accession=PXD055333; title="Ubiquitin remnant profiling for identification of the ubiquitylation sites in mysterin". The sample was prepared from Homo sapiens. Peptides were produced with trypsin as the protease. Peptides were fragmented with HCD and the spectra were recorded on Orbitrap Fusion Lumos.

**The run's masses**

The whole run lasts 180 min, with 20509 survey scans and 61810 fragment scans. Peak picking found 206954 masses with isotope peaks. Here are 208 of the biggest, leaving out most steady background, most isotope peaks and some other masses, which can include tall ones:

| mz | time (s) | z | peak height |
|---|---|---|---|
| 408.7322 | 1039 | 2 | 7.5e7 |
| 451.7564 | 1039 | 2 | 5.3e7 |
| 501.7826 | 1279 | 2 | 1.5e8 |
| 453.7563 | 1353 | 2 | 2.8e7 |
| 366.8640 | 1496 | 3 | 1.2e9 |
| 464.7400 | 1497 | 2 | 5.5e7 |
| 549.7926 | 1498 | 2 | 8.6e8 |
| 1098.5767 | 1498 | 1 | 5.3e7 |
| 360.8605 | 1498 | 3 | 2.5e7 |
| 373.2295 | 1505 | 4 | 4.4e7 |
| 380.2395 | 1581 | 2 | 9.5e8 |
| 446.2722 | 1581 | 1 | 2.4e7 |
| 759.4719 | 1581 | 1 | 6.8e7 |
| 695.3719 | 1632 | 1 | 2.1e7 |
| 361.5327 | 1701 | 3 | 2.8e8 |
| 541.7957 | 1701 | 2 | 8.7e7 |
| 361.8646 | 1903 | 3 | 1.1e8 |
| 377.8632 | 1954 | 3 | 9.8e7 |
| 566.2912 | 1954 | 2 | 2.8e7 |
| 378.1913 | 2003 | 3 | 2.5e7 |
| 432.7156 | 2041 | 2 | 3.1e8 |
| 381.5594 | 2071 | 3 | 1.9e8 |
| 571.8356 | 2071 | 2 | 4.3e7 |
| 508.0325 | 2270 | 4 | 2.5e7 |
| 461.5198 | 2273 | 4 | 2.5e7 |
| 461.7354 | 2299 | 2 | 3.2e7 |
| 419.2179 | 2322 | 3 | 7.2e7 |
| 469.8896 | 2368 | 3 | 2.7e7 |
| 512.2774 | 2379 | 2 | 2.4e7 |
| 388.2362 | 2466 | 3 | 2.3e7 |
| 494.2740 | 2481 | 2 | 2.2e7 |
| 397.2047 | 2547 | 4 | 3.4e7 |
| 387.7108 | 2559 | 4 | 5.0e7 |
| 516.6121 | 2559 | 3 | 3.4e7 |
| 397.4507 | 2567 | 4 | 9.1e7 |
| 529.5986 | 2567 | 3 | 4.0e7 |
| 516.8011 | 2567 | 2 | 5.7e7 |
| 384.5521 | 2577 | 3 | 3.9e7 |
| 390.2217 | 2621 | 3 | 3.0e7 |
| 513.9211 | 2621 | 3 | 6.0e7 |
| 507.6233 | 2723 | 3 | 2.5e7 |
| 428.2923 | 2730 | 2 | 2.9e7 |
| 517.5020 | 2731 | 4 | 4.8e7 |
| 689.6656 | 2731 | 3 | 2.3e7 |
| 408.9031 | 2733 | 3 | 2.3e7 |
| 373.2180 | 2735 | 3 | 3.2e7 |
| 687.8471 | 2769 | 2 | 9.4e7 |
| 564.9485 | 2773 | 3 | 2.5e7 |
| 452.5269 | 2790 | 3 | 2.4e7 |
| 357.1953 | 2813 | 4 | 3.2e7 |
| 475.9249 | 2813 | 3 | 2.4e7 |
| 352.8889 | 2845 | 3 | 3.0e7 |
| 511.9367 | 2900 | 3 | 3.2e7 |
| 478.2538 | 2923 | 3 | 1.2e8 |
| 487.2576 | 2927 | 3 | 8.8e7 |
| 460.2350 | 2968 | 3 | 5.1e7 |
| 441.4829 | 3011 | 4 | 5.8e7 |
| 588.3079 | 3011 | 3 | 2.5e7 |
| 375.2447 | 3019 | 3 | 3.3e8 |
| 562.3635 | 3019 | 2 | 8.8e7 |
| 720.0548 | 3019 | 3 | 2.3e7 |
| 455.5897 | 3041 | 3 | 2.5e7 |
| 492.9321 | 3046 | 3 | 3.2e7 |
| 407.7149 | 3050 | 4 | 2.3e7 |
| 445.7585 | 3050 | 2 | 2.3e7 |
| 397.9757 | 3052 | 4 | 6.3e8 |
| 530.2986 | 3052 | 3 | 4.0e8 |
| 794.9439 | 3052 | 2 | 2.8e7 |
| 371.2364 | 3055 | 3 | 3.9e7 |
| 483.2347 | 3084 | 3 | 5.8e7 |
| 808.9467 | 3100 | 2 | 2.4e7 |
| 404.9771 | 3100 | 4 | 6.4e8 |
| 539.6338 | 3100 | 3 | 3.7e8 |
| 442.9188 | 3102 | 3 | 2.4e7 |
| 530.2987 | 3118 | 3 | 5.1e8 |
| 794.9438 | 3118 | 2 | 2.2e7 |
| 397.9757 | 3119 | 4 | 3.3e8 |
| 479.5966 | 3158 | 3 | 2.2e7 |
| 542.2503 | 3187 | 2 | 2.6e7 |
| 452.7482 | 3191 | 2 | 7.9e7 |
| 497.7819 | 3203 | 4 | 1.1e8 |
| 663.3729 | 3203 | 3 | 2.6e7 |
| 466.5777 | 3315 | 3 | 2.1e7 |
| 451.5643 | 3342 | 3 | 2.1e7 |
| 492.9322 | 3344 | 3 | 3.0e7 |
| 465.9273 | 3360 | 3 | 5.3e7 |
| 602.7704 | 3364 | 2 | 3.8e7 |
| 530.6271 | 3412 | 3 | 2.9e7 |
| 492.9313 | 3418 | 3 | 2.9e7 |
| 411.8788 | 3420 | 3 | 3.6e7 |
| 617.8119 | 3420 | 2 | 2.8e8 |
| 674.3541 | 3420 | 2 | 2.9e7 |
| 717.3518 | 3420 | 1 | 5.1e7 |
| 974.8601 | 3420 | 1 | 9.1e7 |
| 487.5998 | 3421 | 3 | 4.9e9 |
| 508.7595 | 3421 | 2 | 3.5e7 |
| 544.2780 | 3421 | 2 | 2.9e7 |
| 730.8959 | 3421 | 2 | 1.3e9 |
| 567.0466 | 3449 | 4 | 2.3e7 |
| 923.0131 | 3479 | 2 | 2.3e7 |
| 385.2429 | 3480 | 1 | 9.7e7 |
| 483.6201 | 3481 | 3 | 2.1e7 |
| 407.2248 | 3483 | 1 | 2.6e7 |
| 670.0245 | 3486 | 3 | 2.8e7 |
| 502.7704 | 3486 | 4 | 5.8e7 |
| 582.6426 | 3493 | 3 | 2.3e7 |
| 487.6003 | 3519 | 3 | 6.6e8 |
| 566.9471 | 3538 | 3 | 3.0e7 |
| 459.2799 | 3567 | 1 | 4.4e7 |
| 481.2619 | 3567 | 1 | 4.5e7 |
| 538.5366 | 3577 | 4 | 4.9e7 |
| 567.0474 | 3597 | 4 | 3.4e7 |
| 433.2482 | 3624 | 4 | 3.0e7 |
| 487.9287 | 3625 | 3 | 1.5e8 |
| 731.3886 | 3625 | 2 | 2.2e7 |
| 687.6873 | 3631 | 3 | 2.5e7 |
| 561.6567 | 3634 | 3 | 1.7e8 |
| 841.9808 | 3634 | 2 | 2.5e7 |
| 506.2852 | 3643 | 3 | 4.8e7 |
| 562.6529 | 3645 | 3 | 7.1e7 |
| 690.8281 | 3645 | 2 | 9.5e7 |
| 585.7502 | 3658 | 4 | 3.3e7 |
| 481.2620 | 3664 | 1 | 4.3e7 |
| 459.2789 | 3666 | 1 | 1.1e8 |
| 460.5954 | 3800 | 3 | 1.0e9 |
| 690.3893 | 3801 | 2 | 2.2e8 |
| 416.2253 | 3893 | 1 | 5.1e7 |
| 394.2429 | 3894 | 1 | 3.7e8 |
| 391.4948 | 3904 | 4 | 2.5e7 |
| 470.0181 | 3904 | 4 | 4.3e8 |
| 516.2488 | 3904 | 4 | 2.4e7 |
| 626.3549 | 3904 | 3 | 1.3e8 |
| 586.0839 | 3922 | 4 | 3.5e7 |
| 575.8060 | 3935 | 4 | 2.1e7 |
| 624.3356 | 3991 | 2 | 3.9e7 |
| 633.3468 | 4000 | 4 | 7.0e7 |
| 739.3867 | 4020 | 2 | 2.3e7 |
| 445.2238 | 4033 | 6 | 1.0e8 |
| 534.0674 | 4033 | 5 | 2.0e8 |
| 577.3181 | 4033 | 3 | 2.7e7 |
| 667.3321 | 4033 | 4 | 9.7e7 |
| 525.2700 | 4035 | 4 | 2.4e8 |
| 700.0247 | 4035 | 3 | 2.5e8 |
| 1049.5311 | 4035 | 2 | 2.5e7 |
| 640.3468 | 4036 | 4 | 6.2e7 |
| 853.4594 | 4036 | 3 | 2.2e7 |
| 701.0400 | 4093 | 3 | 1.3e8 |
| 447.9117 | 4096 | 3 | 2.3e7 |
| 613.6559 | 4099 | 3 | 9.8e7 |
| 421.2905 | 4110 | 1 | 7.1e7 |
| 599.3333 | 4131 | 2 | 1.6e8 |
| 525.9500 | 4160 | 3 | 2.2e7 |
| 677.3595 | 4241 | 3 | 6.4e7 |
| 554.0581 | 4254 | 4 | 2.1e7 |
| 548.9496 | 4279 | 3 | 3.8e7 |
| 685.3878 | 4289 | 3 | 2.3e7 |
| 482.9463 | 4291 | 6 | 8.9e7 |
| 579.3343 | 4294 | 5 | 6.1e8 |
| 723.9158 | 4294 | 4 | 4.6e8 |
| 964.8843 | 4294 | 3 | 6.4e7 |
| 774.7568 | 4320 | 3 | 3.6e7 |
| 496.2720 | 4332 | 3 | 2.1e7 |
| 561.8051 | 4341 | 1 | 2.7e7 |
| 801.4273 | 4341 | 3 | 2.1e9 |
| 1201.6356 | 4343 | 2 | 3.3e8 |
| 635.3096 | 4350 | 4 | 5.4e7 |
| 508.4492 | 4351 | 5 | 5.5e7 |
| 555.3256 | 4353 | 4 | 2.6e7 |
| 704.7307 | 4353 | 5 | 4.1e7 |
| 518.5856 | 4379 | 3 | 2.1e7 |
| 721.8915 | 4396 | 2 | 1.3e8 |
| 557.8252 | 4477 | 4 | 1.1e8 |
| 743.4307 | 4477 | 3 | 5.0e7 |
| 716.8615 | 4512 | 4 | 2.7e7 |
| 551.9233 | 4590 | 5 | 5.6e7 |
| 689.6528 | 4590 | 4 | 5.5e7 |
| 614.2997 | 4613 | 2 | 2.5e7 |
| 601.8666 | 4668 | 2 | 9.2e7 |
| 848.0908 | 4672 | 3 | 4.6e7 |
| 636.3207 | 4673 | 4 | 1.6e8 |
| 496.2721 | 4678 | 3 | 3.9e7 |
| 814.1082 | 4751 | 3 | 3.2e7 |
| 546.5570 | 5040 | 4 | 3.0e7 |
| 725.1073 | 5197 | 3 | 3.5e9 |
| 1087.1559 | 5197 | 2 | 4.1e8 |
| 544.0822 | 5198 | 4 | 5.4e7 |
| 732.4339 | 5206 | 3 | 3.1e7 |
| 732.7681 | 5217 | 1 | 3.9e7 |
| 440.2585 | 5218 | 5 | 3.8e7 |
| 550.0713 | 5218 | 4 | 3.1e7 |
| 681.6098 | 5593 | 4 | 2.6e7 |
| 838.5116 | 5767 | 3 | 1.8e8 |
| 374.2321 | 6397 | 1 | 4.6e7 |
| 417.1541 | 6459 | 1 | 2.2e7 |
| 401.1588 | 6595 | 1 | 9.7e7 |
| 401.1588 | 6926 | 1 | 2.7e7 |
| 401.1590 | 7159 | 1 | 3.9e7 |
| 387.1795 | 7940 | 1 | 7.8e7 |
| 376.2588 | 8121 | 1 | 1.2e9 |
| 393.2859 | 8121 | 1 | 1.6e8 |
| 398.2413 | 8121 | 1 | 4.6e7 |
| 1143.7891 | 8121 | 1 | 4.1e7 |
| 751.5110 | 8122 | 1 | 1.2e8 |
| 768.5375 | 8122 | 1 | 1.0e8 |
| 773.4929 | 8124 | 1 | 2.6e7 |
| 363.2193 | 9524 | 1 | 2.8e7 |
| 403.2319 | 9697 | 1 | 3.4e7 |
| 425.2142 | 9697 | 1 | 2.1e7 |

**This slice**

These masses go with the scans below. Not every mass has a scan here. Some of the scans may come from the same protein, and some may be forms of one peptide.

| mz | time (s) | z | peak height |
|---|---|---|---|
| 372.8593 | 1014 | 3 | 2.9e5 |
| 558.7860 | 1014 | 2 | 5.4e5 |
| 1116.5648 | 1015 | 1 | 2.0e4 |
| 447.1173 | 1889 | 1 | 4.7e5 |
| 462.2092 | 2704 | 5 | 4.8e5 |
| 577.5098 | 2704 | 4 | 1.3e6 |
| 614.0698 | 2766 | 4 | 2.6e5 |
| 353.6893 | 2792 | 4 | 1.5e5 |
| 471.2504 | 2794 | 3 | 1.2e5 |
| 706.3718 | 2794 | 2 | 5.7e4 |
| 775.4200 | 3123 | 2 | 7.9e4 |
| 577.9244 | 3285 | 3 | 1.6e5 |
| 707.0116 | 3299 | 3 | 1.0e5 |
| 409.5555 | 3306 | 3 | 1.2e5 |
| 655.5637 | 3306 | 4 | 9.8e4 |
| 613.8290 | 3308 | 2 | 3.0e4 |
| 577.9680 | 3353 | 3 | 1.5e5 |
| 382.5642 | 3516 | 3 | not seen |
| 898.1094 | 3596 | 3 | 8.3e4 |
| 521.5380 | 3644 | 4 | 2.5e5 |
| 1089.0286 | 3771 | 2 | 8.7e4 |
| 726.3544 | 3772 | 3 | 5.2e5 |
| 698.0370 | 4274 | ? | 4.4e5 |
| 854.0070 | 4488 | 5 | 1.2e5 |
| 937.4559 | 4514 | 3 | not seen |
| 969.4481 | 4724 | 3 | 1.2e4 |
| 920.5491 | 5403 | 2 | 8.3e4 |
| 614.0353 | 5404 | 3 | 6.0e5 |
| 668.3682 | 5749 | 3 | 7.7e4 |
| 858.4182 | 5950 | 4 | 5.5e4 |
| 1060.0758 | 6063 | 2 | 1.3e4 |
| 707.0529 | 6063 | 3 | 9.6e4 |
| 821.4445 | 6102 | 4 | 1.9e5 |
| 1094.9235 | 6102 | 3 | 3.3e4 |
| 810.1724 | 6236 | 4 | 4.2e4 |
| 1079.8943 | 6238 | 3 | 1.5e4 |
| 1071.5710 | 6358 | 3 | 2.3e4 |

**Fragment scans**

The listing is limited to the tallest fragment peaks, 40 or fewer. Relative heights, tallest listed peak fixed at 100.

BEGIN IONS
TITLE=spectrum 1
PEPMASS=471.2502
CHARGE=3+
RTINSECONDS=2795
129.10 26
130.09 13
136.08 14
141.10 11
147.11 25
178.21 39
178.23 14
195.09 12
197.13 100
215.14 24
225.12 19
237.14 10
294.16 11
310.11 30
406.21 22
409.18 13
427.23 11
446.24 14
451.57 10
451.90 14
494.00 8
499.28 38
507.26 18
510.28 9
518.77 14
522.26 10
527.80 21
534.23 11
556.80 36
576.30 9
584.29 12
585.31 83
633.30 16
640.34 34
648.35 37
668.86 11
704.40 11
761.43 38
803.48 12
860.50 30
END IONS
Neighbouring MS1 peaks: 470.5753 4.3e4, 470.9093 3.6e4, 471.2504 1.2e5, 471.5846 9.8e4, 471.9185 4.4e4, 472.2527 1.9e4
Proposed peptide: ELDGHVLK[GG]C[Carbamidomethyl]VK
Est. probability: 99%
From: Pumilio homolog 1 (PUM1, Q14671) (or a close relative)
Peaks accounted for: y1 147.11; y3 406.21; y4 648.35; y5 761.43; y6 860.50; y7 2+ 499.28; y8 2+ 527.80; y9 2+ 585.31; y1-H2O 129.10; y1-NH3 130.09; y9-H2O 2+ 576.30; b2-H2O 225.12; b5-H2O 534.23; b6-H2O 633.30; a2 215.14; int GH 195.09; int GHV 294.16; int DGH 310.11; int DGHV 409.18

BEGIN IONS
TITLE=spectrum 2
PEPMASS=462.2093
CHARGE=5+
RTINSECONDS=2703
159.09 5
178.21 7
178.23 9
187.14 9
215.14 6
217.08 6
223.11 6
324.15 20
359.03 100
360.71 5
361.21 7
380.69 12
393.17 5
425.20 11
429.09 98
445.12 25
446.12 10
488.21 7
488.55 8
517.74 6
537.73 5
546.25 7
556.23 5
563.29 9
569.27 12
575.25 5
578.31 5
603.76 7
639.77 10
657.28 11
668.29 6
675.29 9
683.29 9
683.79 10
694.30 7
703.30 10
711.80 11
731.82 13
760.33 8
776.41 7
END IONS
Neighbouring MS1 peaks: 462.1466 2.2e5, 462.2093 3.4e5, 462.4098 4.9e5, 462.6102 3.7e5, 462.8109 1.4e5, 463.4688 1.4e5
Proposed peptide: LTWHSYPSEDDDKKDDK[GG]N
Est. probability: 50%
Runners-up: LTWHSYPSEDDDK[GG]KDDKN [20%]; LTWHSYPSEDDDKK[GG]DDKN [20%]
From: Chromobox protein homolog 1 (CBX1, P83916)
Peaks accounted for (first sequence): y8 2+ 546.25; y9 2+ 603.76; y10 2+ 668.29; y11 2+ 711.80; y12 2+ 760.33; b2 215.14; y8-NH3 2+ 537.73; y11-NH3 2+ 703.30; b11-H2O 2+ 657.28; a2 187.14; imm. W 159.09

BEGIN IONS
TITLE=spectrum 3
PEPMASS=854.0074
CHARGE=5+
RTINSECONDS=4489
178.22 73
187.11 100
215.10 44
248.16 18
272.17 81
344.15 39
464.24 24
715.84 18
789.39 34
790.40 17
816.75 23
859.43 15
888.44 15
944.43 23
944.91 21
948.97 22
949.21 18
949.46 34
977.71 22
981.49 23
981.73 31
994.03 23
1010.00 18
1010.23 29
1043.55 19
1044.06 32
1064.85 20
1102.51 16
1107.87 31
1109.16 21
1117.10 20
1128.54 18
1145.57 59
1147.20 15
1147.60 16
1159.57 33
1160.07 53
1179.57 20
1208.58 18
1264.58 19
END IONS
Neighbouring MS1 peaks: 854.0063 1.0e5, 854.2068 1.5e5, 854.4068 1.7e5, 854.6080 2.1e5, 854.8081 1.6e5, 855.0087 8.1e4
Proposed peptide: DVEMGNSVIEENEMK[GG]KPYQLIAQDNETEKPIDSETK
Est. probability: 45%
Runners-up: DVEMGNSVIEENEMKK[GG]PYQLIAQDNETEKPIDSETK [40%]
From: Excitatory amino acid transporter 1 (SLC1A3, P43003)
Peaks accounted for (first sequence): y2 248.16; y4 464.24; y7 789.39; y20 2+ 1160.07; y26 3+ 1064.85; y27 3+ 1107.87; y28 3+ 1145.57; b2 215.10; b3 344.15; a2 187.11

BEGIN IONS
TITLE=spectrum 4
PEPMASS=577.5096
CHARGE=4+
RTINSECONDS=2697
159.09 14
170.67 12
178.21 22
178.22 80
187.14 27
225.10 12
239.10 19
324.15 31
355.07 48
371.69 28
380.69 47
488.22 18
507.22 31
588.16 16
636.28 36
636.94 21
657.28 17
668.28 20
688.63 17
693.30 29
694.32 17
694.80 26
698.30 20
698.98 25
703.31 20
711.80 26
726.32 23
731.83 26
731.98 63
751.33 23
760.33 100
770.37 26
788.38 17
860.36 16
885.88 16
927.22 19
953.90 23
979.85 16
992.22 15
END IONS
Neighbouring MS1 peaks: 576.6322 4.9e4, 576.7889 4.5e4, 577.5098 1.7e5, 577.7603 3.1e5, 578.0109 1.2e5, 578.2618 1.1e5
Proposed peptide: LTWHSYPSEDDDKKDDK[GG]N
Est. probability: 40%
Runners-up: LTWHSYPSEDDDK[GG]KDDKN [25%]; LTWHSYPSEDDDKK[GG]DDKN [25%]
From: Chromobox protein homolog 1 (CBX1, P83916)
Peaks accounted for (first sequence): y10 2+ 668.28; y11 2+ 711.80; y12 2+ 760.33; y12 3+ 507.22; y15 2+ 953.90; y15 3+ 636.28; y16 3+ 698.30; y17 3+ 731.98; b6 788.38; y12-H2O 2+ 751.33; b6-H2O 770.37; b11-H2O 2+ 657.28; a2 187.14; int HS 225.10; int WH 324.15; imm. W 159.09

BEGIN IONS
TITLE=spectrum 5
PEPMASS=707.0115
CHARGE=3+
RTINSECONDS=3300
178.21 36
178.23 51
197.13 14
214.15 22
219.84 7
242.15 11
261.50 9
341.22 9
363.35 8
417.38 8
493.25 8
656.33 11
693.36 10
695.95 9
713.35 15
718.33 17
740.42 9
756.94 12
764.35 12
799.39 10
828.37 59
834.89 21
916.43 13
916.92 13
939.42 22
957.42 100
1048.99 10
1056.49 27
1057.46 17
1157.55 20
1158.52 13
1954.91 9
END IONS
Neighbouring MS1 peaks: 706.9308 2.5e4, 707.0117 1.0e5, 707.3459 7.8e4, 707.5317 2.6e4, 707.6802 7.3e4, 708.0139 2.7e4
Proposed peptide: QLVESK[GG]YTVEN[Deamidated]GYSTSAK
Est. probability: 85%
From: DNA polymerase delta catalytic subunit (POLD1, P28340)
Peaks accounted for: y6 656.33; y7 713.35; y8 828.37; y9 957.42; y10 1056.49; y11 1157.55; b2 242.15; b3 341.22; b17-H2O 1954.91; a2 214.15

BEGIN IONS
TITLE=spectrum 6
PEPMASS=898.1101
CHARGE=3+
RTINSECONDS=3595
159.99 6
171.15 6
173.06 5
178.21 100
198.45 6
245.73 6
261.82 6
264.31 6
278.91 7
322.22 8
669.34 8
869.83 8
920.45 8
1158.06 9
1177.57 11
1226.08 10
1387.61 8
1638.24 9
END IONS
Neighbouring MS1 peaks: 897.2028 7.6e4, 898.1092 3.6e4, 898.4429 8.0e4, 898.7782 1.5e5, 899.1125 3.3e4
Proposed peptide: K[GG]PYQLIAQDNETEKPIDSETKM
Est. probability: 50%
From: Excitatory amino acid transporter 1 (SLC1A3, P43003), if the peptide is right
Peaks accounted for: y8 920.45; y10 1177.57

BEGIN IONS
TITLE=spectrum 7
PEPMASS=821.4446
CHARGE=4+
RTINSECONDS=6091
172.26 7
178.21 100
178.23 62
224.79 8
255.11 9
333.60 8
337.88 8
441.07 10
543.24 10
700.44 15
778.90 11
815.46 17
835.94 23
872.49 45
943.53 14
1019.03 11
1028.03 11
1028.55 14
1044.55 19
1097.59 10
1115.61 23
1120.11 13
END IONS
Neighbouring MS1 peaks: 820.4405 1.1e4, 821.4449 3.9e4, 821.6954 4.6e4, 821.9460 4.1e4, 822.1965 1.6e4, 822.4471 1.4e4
Proposed peptide: KAAIISAEGDSK[GG]AAELIANSLATAGDGLIELR
Est. probability: 50%
Runners-up: K[GG]AAIISAEGDSKAAELIANSLATAGDGLIELR [35%]
From: Prohibitin 1 (PHB1, P35232)
Peaks accounted for (first sequence): y6 700.44; y7 815.46; y8 872.49; y9 943.53; y10 1044.55; y11 1115.61; y30 3+ 1028.55; b15 2+ 778.90; b20 2+ 1028.03; b22 2+ 1120.11; y11-H2O 1097.59; b20-H2O 2+ 1019.03

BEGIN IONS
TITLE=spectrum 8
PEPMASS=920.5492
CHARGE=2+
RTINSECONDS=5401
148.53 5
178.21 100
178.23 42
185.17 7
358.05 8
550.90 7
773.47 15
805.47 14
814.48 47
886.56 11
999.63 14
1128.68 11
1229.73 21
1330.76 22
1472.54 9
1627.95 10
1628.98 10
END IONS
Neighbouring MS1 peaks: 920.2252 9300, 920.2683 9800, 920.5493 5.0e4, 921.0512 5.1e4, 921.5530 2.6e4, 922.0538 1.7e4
Proposed peptide: VLPSITTEILK[GG]SVVAR
Est. probability: 90%
From: Prohibitin 1 (PHB1, P35232)
Peaks accounted for: y6 773.47; y7 886.56; y8 999.63; y9 1128.68; y10 1229.73; y11 1330.76; y14 1627.95; y14 2+ 814.48; y14-H2O 2+ 805.47; a2 185.17

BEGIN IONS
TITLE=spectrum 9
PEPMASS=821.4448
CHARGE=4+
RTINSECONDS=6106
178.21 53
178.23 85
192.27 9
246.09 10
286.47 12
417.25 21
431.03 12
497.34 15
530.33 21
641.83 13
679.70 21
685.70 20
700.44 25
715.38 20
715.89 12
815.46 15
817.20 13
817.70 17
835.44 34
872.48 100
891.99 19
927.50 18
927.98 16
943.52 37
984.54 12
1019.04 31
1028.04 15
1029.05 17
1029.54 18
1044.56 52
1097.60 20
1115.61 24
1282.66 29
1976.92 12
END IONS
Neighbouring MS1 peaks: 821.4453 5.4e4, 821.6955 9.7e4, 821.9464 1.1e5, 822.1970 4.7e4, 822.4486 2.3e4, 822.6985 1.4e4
Proposed peptide: KAAIISAEGDSK[GG]AAELIANSLATAGDGLIELR
Est. probability: 85%
Runners-up: K[GG]AAIISAEGDSKAAELIANSLATAGDGLIELR [5%]
From: Prohibitin 1 (PHB1, P35232)
Peaks accounted for (first sequence): y3 417.25; y4 530.33; y6 700.44; y7 815.46; y8 872.48; y9 943.52; y10 1044.56; y11 1115.61; y14 2+ 715.38; b5 497.34; b16 2+ 835.44; b17 2+ 891.99; b18 2+ 927.50; b19 2+ 984.54; b20 2+ 1028.04; b20 3+ 685.70; y11-H2O 1097.60; b20-H2O 2+ 1019.04

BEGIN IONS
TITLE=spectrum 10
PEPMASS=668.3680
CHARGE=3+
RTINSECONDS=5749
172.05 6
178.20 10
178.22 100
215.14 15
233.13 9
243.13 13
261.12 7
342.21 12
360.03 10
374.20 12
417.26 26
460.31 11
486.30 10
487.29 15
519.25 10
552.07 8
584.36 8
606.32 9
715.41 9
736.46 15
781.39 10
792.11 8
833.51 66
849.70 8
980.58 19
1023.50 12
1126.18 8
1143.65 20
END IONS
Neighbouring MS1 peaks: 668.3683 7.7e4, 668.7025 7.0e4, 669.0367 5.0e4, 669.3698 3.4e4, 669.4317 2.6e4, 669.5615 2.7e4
Proposed peptide: LEFEK[GG]VYFPYLLISK
Est. probability: 99%
From: DNA polymerase delta catalytic subunit (POLD1, P28340)
Peaks accounted for: y4 460.31; y6 736.46; y7 833.51; y7 2+ 417.26; y8 980.58; y9 1143.65; b2 243.13; a2 215.14; int K[GG]V 342.21; int PYL 374.20; int PYLL 487.29

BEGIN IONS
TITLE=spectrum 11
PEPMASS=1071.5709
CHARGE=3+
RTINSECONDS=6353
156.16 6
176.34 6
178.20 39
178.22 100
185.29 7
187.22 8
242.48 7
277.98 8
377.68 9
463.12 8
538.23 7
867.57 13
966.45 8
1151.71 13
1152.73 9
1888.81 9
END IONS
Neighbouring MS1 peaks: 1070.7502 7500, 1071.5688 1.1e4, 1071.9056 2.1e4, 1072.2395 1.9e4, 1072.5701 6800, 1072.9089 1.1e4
Proposed peptide: LLESK[GG]EELDSLMTDETIANVPILILGNK
Est. probability: 60%
From: Small COPII coat GTPase SAR1B (SAR1B, Q9Y6B6), if the peptide is right
Peaks accounted for: y8 867.57; y11 1151.71; b16-NH3 2+ 966.45

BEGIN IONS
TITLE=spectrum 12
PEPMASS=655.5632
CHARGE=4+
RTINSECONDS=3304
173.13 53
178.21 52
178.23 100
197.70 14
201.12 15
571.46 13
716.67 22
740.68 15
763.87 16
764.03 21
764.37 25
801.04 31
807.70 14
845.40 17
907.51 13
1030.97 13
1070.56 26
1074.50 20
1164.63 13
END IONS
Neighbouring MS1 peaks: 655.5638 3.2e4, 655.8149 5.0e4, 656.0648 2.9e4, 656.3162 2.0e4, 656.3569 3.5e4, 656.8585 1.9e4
Proposed peptide: SLEAASEK[GG]YSEKEDKYEEEIK
Est. probability: 90%
From: Tropomyosin alpha-4 chain (TPM4, P67936)
Peaks accounted for: y12 2+ 763.87; y13 2+ 845.40; y15 2+ 1030.97; y16 2+ 1074.50; y16 3+ 716.67; y18 3+ 764.03; b2 201.12; a2 173.13

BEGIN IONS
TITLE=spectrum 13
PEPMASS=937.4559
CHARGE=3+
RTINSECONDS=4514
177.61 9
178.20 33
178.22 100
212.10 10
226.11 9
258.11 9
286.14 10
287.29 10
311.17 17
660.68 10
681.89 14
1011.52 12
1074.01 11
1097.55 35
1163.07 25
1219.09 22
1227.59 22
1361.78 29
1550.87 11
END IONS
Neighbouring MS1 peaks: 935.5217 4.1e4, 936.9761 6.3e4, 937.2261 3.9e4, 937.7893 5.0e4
Proposed peptide: EAGVEMGDEDDLSTPNEK[GG]LLGHLVK
Est. probability: 80%
Runners-up: EAGVEMGDEDDLSTPNEKLLGHLVK[GG] [10%]
From: Aspartate--tRNA ligase, cytoplasmic (DARS1, P14868)
Peaks accounted for (first sequence): y11 1361.78; y17 2+ 1011.52; y19 2+ 1097.55; y20 2+ 1163.07; y21 2+ 1227.59; b3 258.11; y21-NH3 2+ 1219.09; int GVE 286.14

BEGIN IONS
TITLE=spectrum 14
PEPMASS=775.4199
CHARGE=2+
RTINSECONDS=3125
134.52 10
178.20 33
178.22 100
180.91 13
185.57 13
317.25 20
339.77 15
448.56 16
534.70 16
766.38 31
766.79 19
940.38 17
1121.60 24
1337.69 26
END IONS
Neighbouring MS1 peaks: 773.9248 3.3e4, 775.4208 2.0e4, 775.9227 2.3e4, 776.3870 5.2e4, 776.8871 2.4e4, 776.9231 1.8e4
Proposed peptide: LVSEK[GG]LASYQAAR
Est. probability: 90%
From: Myc proto-oncogene protein (MYC, P01106)
Peaks accounted for: y7 766.38; y9 1121.60; y11 1337.69

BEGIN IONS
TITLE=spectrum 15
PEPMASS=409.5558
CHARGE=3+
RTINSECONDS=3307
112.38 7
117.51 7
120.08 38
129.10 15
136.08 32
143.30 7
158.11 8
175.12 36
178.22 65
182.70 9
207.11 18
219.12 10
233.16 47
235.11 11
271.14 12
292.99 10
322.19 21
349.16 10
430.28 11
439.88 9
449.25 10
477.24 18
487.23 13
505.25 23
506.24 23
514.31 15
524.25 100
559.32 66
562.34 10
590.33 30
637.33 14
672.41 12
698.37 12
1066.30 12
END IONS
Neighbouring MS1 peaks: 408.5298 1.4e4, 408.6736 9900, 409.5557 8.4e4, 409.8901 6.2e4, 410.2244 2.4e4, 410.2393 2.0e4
Proposed peptide: IK[GG]AYIDSFR
Est. probability: 95%
From: Aspartate--tRNA ligase, cytoplasmic (DARS1, P14868)
Peaks accounted for: y1 175.12; y2 322.19; y4 524.25; y5 637.33; b4 590.33; y4-H2O 506.24; a4 562.34; int K[GG]AY 477.24; imm. F 120.08; imm. Y 136.08

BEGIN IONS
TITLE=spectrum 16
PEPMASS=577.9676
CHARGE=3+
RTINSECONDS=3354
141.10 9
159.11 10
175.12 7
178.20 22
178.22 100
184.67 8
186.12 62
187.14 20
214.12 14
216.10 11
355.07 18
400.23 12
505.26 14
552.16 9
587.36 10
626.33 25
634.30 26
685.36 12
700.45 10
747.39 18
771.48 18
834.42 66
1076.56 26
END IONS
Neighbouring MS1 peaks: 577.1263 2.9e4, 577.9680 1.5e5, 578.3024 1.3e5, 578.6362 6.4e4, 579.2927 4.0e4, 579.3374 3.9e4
Proposed peptide: NVTNNLK[GG]SLEAASEK
Est. probability: 99%
From: Tropomyosin alpha-4 chain (TPM4, P67936)
Peaks accounted for: y5 505.26; y6 634.30; y7 747.39; y8 834.42; y9 1076.56; b2 214.12; b12 2+ 685.36; a2 186.12; int TN 216.10

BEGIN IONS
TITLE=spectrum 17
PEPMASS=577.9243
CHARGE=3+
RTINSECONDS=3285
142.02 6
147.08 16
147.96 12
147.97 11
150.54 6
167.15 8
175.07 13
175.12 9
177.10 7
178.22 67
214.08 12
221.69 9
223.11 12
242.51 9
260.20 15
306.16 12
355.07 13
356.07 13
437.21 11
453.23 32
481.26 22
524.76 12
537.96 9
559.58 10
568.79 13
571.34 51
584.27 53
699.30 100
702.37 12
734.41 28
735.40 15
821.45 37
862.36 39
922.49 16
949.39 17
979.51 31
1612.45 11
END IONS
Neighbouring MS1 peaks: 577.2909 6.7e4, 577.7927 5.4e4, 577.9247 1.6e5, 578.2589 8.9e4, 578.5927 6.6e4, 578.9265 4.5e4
Proposed peptide: NPK[GG]QSNSYDMFMR
Est. probability: 99%
From: Aspartate--tRNA ligase, cytoplasmic (DARS1, P14868)
Peaks accounted for: y1 175.12; y2 306.16; y3 453.23; y4 584.27; y5 699.30; y6 862.36; y7 949.39; b3-NH3 437.21
Likely co-fragmented peptide: SSGTSYPDVLK, charge 2, m/z 577.29; its peaks: b2 175.07; y2 260.20; y5 571.34; y6 734.41; y7 821.45; y8 922.49; y9 979.51

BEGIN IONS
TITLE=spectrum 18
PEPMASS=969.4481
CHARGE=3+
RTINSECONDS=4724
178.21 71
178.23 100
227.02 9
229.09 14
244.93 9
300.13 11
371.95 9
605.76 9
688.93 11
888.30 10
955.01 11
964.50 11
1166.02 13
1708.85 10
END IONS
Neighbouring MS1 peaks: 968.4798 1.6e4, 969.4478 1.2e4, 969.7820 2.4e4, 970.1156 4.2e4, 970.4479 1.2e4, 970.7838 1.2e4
Proposed peptide: NNAYLAQSPQLYK[GG]QMC[Carbamidomethyl]IC[Carbamidomethyl]ADFEK
Est. probability: 50%
Runners-up: NNAYLAQSPQLYKQMC[Carbamidomethyl]IC[Carbamidomethyl]ADFEK[GG] [10%]
From: Aspartate--tRNA ligase, cytoplasmic (DARS1, P14868), if the peptide is right
Peaks accounted for (first sequence): y18 2+ 1166.02; b2 229.09; b3 300.13

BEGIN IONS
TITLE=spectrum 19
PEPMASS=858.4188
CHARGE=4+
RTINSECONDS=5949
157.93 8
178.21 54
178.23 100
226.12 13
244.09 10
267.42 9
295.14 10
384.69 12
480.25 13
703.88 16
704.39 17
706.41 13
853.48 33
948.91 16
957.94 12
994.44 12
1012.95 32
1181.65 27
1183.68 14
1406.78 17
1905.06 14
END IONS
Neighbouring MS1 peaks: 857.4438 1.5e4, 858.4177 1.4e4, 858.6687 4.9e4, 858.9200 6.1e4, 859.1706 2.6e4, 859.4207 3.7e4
Proposed peptide: DQN[Deamidated]GNHVVQK[GG]C[Carbamidomethyl]IEC[Carbamidomethyl]VQPQSLQFIIDAFK
Est. probability: 65%
Runners-up: DQNGN[Deamidated]HVVQK[GG]C[Carbamidomethyl]IEC[Carbamidomethyl]VQPQSLQFIIDAFK [15%]
From: Pumilio homolog 1 (PUM1, Q14671) (or a close relative)
Peaks accounted for (first sequence): y4 480.25; y6 706.41; y7 853.48; y10 1181.65; y12 1406.78; y12 2+ 703.88; b2 244.09; b15 2+ 948.91; b16 2+ 1012.95

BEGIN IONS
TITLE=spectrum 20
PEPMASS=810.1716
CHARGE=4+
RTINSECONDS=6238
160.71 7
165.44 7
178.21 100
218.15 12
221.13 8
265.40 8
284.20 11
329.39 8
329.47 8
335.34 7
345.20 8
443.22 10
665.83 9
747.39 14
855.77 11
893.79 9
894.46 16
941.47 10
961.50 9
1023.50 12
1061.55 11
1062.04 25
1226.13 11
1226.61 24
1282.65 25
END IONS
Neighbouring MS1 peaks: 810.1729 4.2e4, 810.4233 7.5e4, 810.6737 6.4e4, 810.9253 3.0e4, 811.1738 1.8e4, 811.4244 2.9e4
Proposed peptide: AATFGLILDDVSLTHLTFGK[GG]EFTEAVEAK
Est. probability: 90%
From: Prohibitin 1 (PHB1, P35232)
Peaks accounted for: y2 218.15; y7 747.39; y8 894.46; y9 1023.50; y16 2+ 961.50; y18 2+ 1061.55; y22 2+ 1282.65; int GLI 284.20

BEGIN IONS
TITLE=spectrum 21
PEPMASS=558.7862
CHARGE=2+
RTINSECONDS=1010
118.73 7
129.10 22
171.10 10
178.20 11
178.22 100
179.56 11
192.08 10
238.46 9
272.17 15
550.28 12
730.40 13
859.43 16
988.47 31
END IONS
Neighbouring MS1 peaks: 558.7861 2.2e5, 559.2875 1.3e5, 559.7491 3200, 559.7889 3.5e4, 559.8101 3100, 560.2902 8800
Proposed peptide: KEESEK[GG]PR
Est. probability: 99%
From: Chromobox protein homolog 1 (CBX1, P83916)
Peaks accounted for: y2 272.17; y5 730.40; y6 859.43; y7 988.47; parent-NH3 2+ 550.28

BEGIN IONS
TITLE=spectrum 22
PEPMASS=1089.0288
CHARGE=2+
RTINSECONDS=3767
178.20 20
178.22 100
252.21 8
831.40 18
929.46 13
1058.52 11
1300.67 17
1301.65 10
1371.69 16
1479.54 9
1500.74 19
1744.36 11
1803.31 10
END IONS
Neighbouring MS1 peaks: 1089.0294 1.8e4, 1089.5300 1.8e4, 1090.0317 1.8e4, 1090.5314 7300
Proposed peptide: EFTEAVEAK[GG]QVAQQEAER
Est. probability: 90%
From: Prohibitin 1 (PHB1, P35232)
Peaks accounted for: y7 831.40; y9 1058.52; y11 1371.69; y12 1500.74

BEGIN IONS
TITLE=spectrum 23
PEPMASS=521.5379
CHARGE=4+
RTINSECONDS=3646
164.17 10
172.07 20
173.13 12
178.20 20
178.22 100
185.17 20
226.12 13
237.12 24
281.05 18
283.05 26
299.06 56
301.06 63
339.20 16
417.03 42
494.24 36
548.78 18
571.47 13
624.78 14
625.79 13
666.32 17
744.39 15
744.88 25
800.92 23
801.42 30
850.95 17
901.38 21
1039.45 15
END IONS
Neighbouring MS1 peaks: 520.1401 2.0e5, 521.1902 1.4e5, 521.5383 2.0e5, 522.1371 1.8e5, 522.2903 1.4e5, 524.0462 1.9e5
Proposed peptide: GNVLVLSQHKFASNVVEK[GG]
Est. probability: 45%
Runners-up: GNVLVLSQHK[GG]FASNVVEK [15%]
From: Pumilio homolog 1 (PUM1, Q14671), if the peptide is right
Peaks accounted for (first sequence): y12 2+ 744.39; y13 2+ 800.92; b2 172.07; y12 2+ isotope 744.88; y13 2+ isotope 801.42

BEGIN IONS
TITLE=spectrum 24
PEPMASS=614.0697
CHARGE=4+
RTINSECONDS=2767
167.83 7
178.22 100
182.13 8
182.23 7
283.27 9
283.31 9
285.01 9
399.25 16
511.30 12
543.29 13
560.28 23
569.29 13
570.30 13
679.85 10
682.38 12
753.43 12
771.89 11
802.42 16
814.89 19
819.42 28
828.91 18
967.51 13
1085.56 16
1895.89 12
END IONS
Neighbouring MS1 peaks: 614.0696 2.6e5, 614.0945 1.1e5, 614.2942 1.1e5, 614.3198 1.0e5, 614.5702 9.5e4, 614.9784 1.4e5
Proposed peptide: K[GG]VNQKIGSC[Carbamidomethyl]TQQDVELHVQK
Est. probability: 50%
Runners-up: KVNQK[GG]IGSC[Carbamidomethyl]TQQDVELHVQK [40%]
From: Aspartate--tRNA ligase, cytoplasmic (DARS1, P14868)
Peaks accounted for (first sequence): y4 511.30; y6 753.43; y8 967.51; y14 2+ 814.89; b11 2+ 679.85

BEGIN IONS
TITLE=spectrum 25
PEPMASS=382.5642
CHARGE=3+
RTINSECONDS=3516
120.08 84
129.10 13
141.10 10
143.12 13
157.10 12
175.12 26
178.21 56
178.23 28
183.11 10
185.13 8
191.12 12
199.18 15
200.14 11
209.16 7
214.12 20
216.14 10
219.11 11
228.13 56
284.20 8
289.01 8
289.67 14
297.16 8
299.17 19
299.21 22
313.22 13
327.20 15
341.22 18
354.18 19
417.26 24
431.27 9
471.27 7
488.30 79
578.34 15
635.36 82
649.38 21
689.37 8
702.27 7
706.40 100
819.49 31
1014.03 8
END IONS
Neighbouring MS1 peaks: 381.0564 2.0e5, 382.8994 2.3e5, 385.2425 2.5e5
Proposed peptide: VGGLLAFAK[GG]R
Est. probability: 99%
From: DNA polymerase delta catalytic subunit (POLD1, P28340)
Peaks accounted for: y1 175.12; y2 417.26; y3 488.30; y4 635.36; y5 706.40; y6 819.49; b2 157.10; b3 214.12; b4 327.20; y3-NH3 471.27; y5-NH3 689.37; a2 129.10; a4 299.21; int LA 185.13; int AF-CO 191.12; int AF 219.11; int GGL 228.13; int GLL 284.20; int GGLL 341.22; imm. F 120.08

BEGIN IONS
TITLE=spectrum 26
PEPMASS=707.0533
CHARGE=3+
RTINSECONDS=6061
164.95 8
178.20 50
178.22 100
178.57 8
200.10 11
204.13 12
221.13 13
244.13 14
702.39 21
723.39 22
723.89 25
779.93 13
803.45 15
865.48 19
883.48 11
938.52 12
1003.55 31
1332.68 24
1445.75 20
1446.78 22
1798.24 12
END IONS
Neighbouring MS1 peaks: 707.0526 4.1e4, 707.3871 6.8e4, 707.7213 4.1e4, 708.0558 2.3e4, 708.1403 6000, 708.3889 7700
Proposed peptide: AATFGLILDDVSLTHLTFGK
Est. probability: 90%
From: Prohibitin 1 (PHB1, P35232)
Peaks accounted for: y2 204.13; y6 702.39; y7 803.45; y9 1003.55; y12 1332.68; y13 1445.75; y13 2+ 723.39; y14 2+ 779.93; y17 2+ 938.52; b3 244.13; y13 2+ isotope 723.89

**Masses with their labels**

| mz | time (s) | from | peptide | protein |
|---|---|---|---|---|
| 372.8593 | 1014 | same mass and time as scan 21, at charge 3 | KEESEK[GG]PR | CBX1 |
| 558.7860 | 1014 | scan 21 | KEESEK[GG]PR | CBX1 |
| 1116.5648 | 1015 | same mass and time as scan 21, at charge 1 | KEESEK[GG]PR | CBX1 |
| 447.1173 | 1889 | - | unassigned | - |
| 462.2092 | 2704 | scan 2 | LTWHSYPSEDDDKKDDK[GG]N (site uncertain) | CBX1 |
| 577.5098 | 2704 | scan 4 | LTWHSYPSEDDDKKDDK[GG]N (site uncertain) | CBX1 |
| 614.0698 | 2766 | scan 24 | K[GG]VNQKIGSC[Carbamidomethyl]TQQDVELHVQK (site uncertain) | DARS1 |
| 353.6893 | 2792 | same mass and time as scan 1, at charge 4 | ELDGHVLK[GG]C[Carbamidomethyl]VK | PUM1 (or a close relative) |
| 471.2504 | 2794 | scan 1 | ELDGHVLK[GG]C[Carbamidomethyl]VK | PUM1 (or a close relative) |
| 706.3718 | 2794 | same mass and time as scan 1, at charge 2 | ELDGHVLK[GG]C[Carbamidomethyl]VK | PUM1 (or a close relative) |
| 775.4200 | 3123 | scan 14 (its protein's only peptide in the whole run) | LVSEK[GG]LASYQAAR | MYC (rests on one peptide) |
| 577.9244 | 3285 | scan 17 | NPK[GG]QSNSYDMFMR | DARS1 |
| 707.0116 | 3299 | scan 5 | QLVESK[GG]YTVEN[Deamidated]GYSTSAK | POLD1 |
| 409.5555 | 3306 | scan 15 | IK[GG]AYIDSFR | DARS1 |
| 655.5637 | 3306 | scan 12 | SLEAASEK[GG]YSEKEDKYEEEIK | TPM4 |
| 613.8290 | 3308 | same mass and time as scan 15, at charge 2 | IK[GG]AYIDSFR | DARS1 |
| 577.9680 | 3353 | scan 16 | NVTNNLK[GG]SLEAASEK | TPM4 |
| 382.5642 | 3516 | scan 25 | VGGLLAFAK[GG]R | POLD1 |
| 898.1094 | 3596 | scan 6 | K[GG]PYQLIAQDNETEKPIDSETKM (uncertain) | SLC1A3, if the peptide is right |
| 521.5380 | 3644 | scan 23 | GNVLVLSQHKFASNVVEK[GG] (only a guess) | PUM1, if the peptide is right |
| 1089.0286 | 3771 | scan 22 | EFTEAVEAK[GG]QVAQQEAER | PHB1 |
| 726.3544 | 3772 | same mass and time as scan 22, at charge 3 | EFTEAVEAK[GG]QVAQQEAER | PHB1 |
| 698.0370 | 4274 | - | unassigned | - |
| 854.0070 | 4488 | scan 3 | DVEMGNSVIEENEMK[GG]KPYQLIAQDNETEKPIDSETK (site uncertain) | SLC1A3 |
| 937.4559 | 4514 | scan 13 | EAGVEMGDEDDLSTPNEK[GG]LLGHLVK (site uncertain) | DARS1 |
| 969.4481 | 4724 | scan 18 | NNAYLAQSPQLYK[GG]QMC[Carbamidomethyl]IC[Carbamidomethyl]ADFEK (only a guess) | DARS1, if the peptide is right |
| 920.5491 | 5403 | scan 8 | VLPSITTEILK[GG]SVVAR | PHB1 |
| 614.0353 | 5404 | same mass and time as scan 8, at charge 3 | VLPSITTEILK[GG]SVVAR | PHB1 |
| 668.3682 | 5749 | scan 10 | LEFEK[GG]VYFPYLLISK | POLD1 |
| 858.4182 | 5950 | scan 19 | DQN[Deamidated]GNHVVQK[GG]C[Carbamidomethyl]IEC[Carbamidomethyl]VQPQSLQFIIDAFK (uncertain) | PUM1 (or a close relative) |
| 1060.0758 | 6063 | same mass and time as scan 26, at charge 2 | AATFGLILDDVSLTHLTFGK | PHB1 |
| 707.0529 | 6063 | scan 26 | AATFGLILDDVSLTHLTFGK | PHB1 |
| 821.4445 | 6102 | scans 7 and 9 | KAAIISAEGDSK[GG]AAELIANSLATAGDGLIELR (site uncertain) | PHB1 |
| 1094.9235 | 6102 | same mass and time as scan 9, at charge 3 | KAAIISAEGDSK[GG]AAELIANSLATAGDGLIELR (site uncertain) | PHB1 |
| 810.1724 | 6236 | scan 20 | AATFGLILDDVSLTHLTFGK[GG]EFTEAVEAK | PHB1 |
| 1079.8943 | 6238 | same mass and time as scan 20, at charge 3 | AATFGLILDDVSLTHLTFGK[GG]EFTEAVEAK | PHB1 |
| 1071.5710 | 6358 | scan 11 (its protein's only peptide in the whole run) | LLESK[GG]EELDSLMTDETIANVPILILGNK (uncertain) | SAR1B, if the peptide is right (rests on one peptide) |

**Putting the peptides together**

- Scans 1 and 19: 2 peptides of Pumilio homolog 1 (PUM1, Q14671). These scans cover residues 956-994 of its 1186 residues. Each could also come from a close relative. Scan 23 may belong here too.
- Scans 2, 4 and 21: 2 peptides of Chromobox protein homolog 1 (CBX1, P83916). These scans cover residues 104-111 and 168-185 of its 185 residues.
- Scans 5, 10 and 25: 3 peptides of DNA polymerase delta catalytic subunit (POLD1, P28340). These scans cover residues 733-750, 792-806 and 999-1008 of its 1107 residues.
- Scans 7, 8, 9, 20, 22 and 26: 5 peptides of Prohibitin 1 (PHB1, P35232). These scans cover residues 118-133, 158-195 and 208-239 of its 272 residues.
- Scans 12 and 16: 2 peptides of Tropomyosin alpha-4 chain (TPM4, P67936). These scans cover residues 163-190 of its 248 residues.
- Scans 13, 15, 17 and 24: 4 peptides of Aspartate--tRNA ligase, cytoplasmic (DARS1, P14868). These scans cover residues 122-141, 357-381, 409-421 and 452-460 of its 501 residues. Scan 18 may belong here too.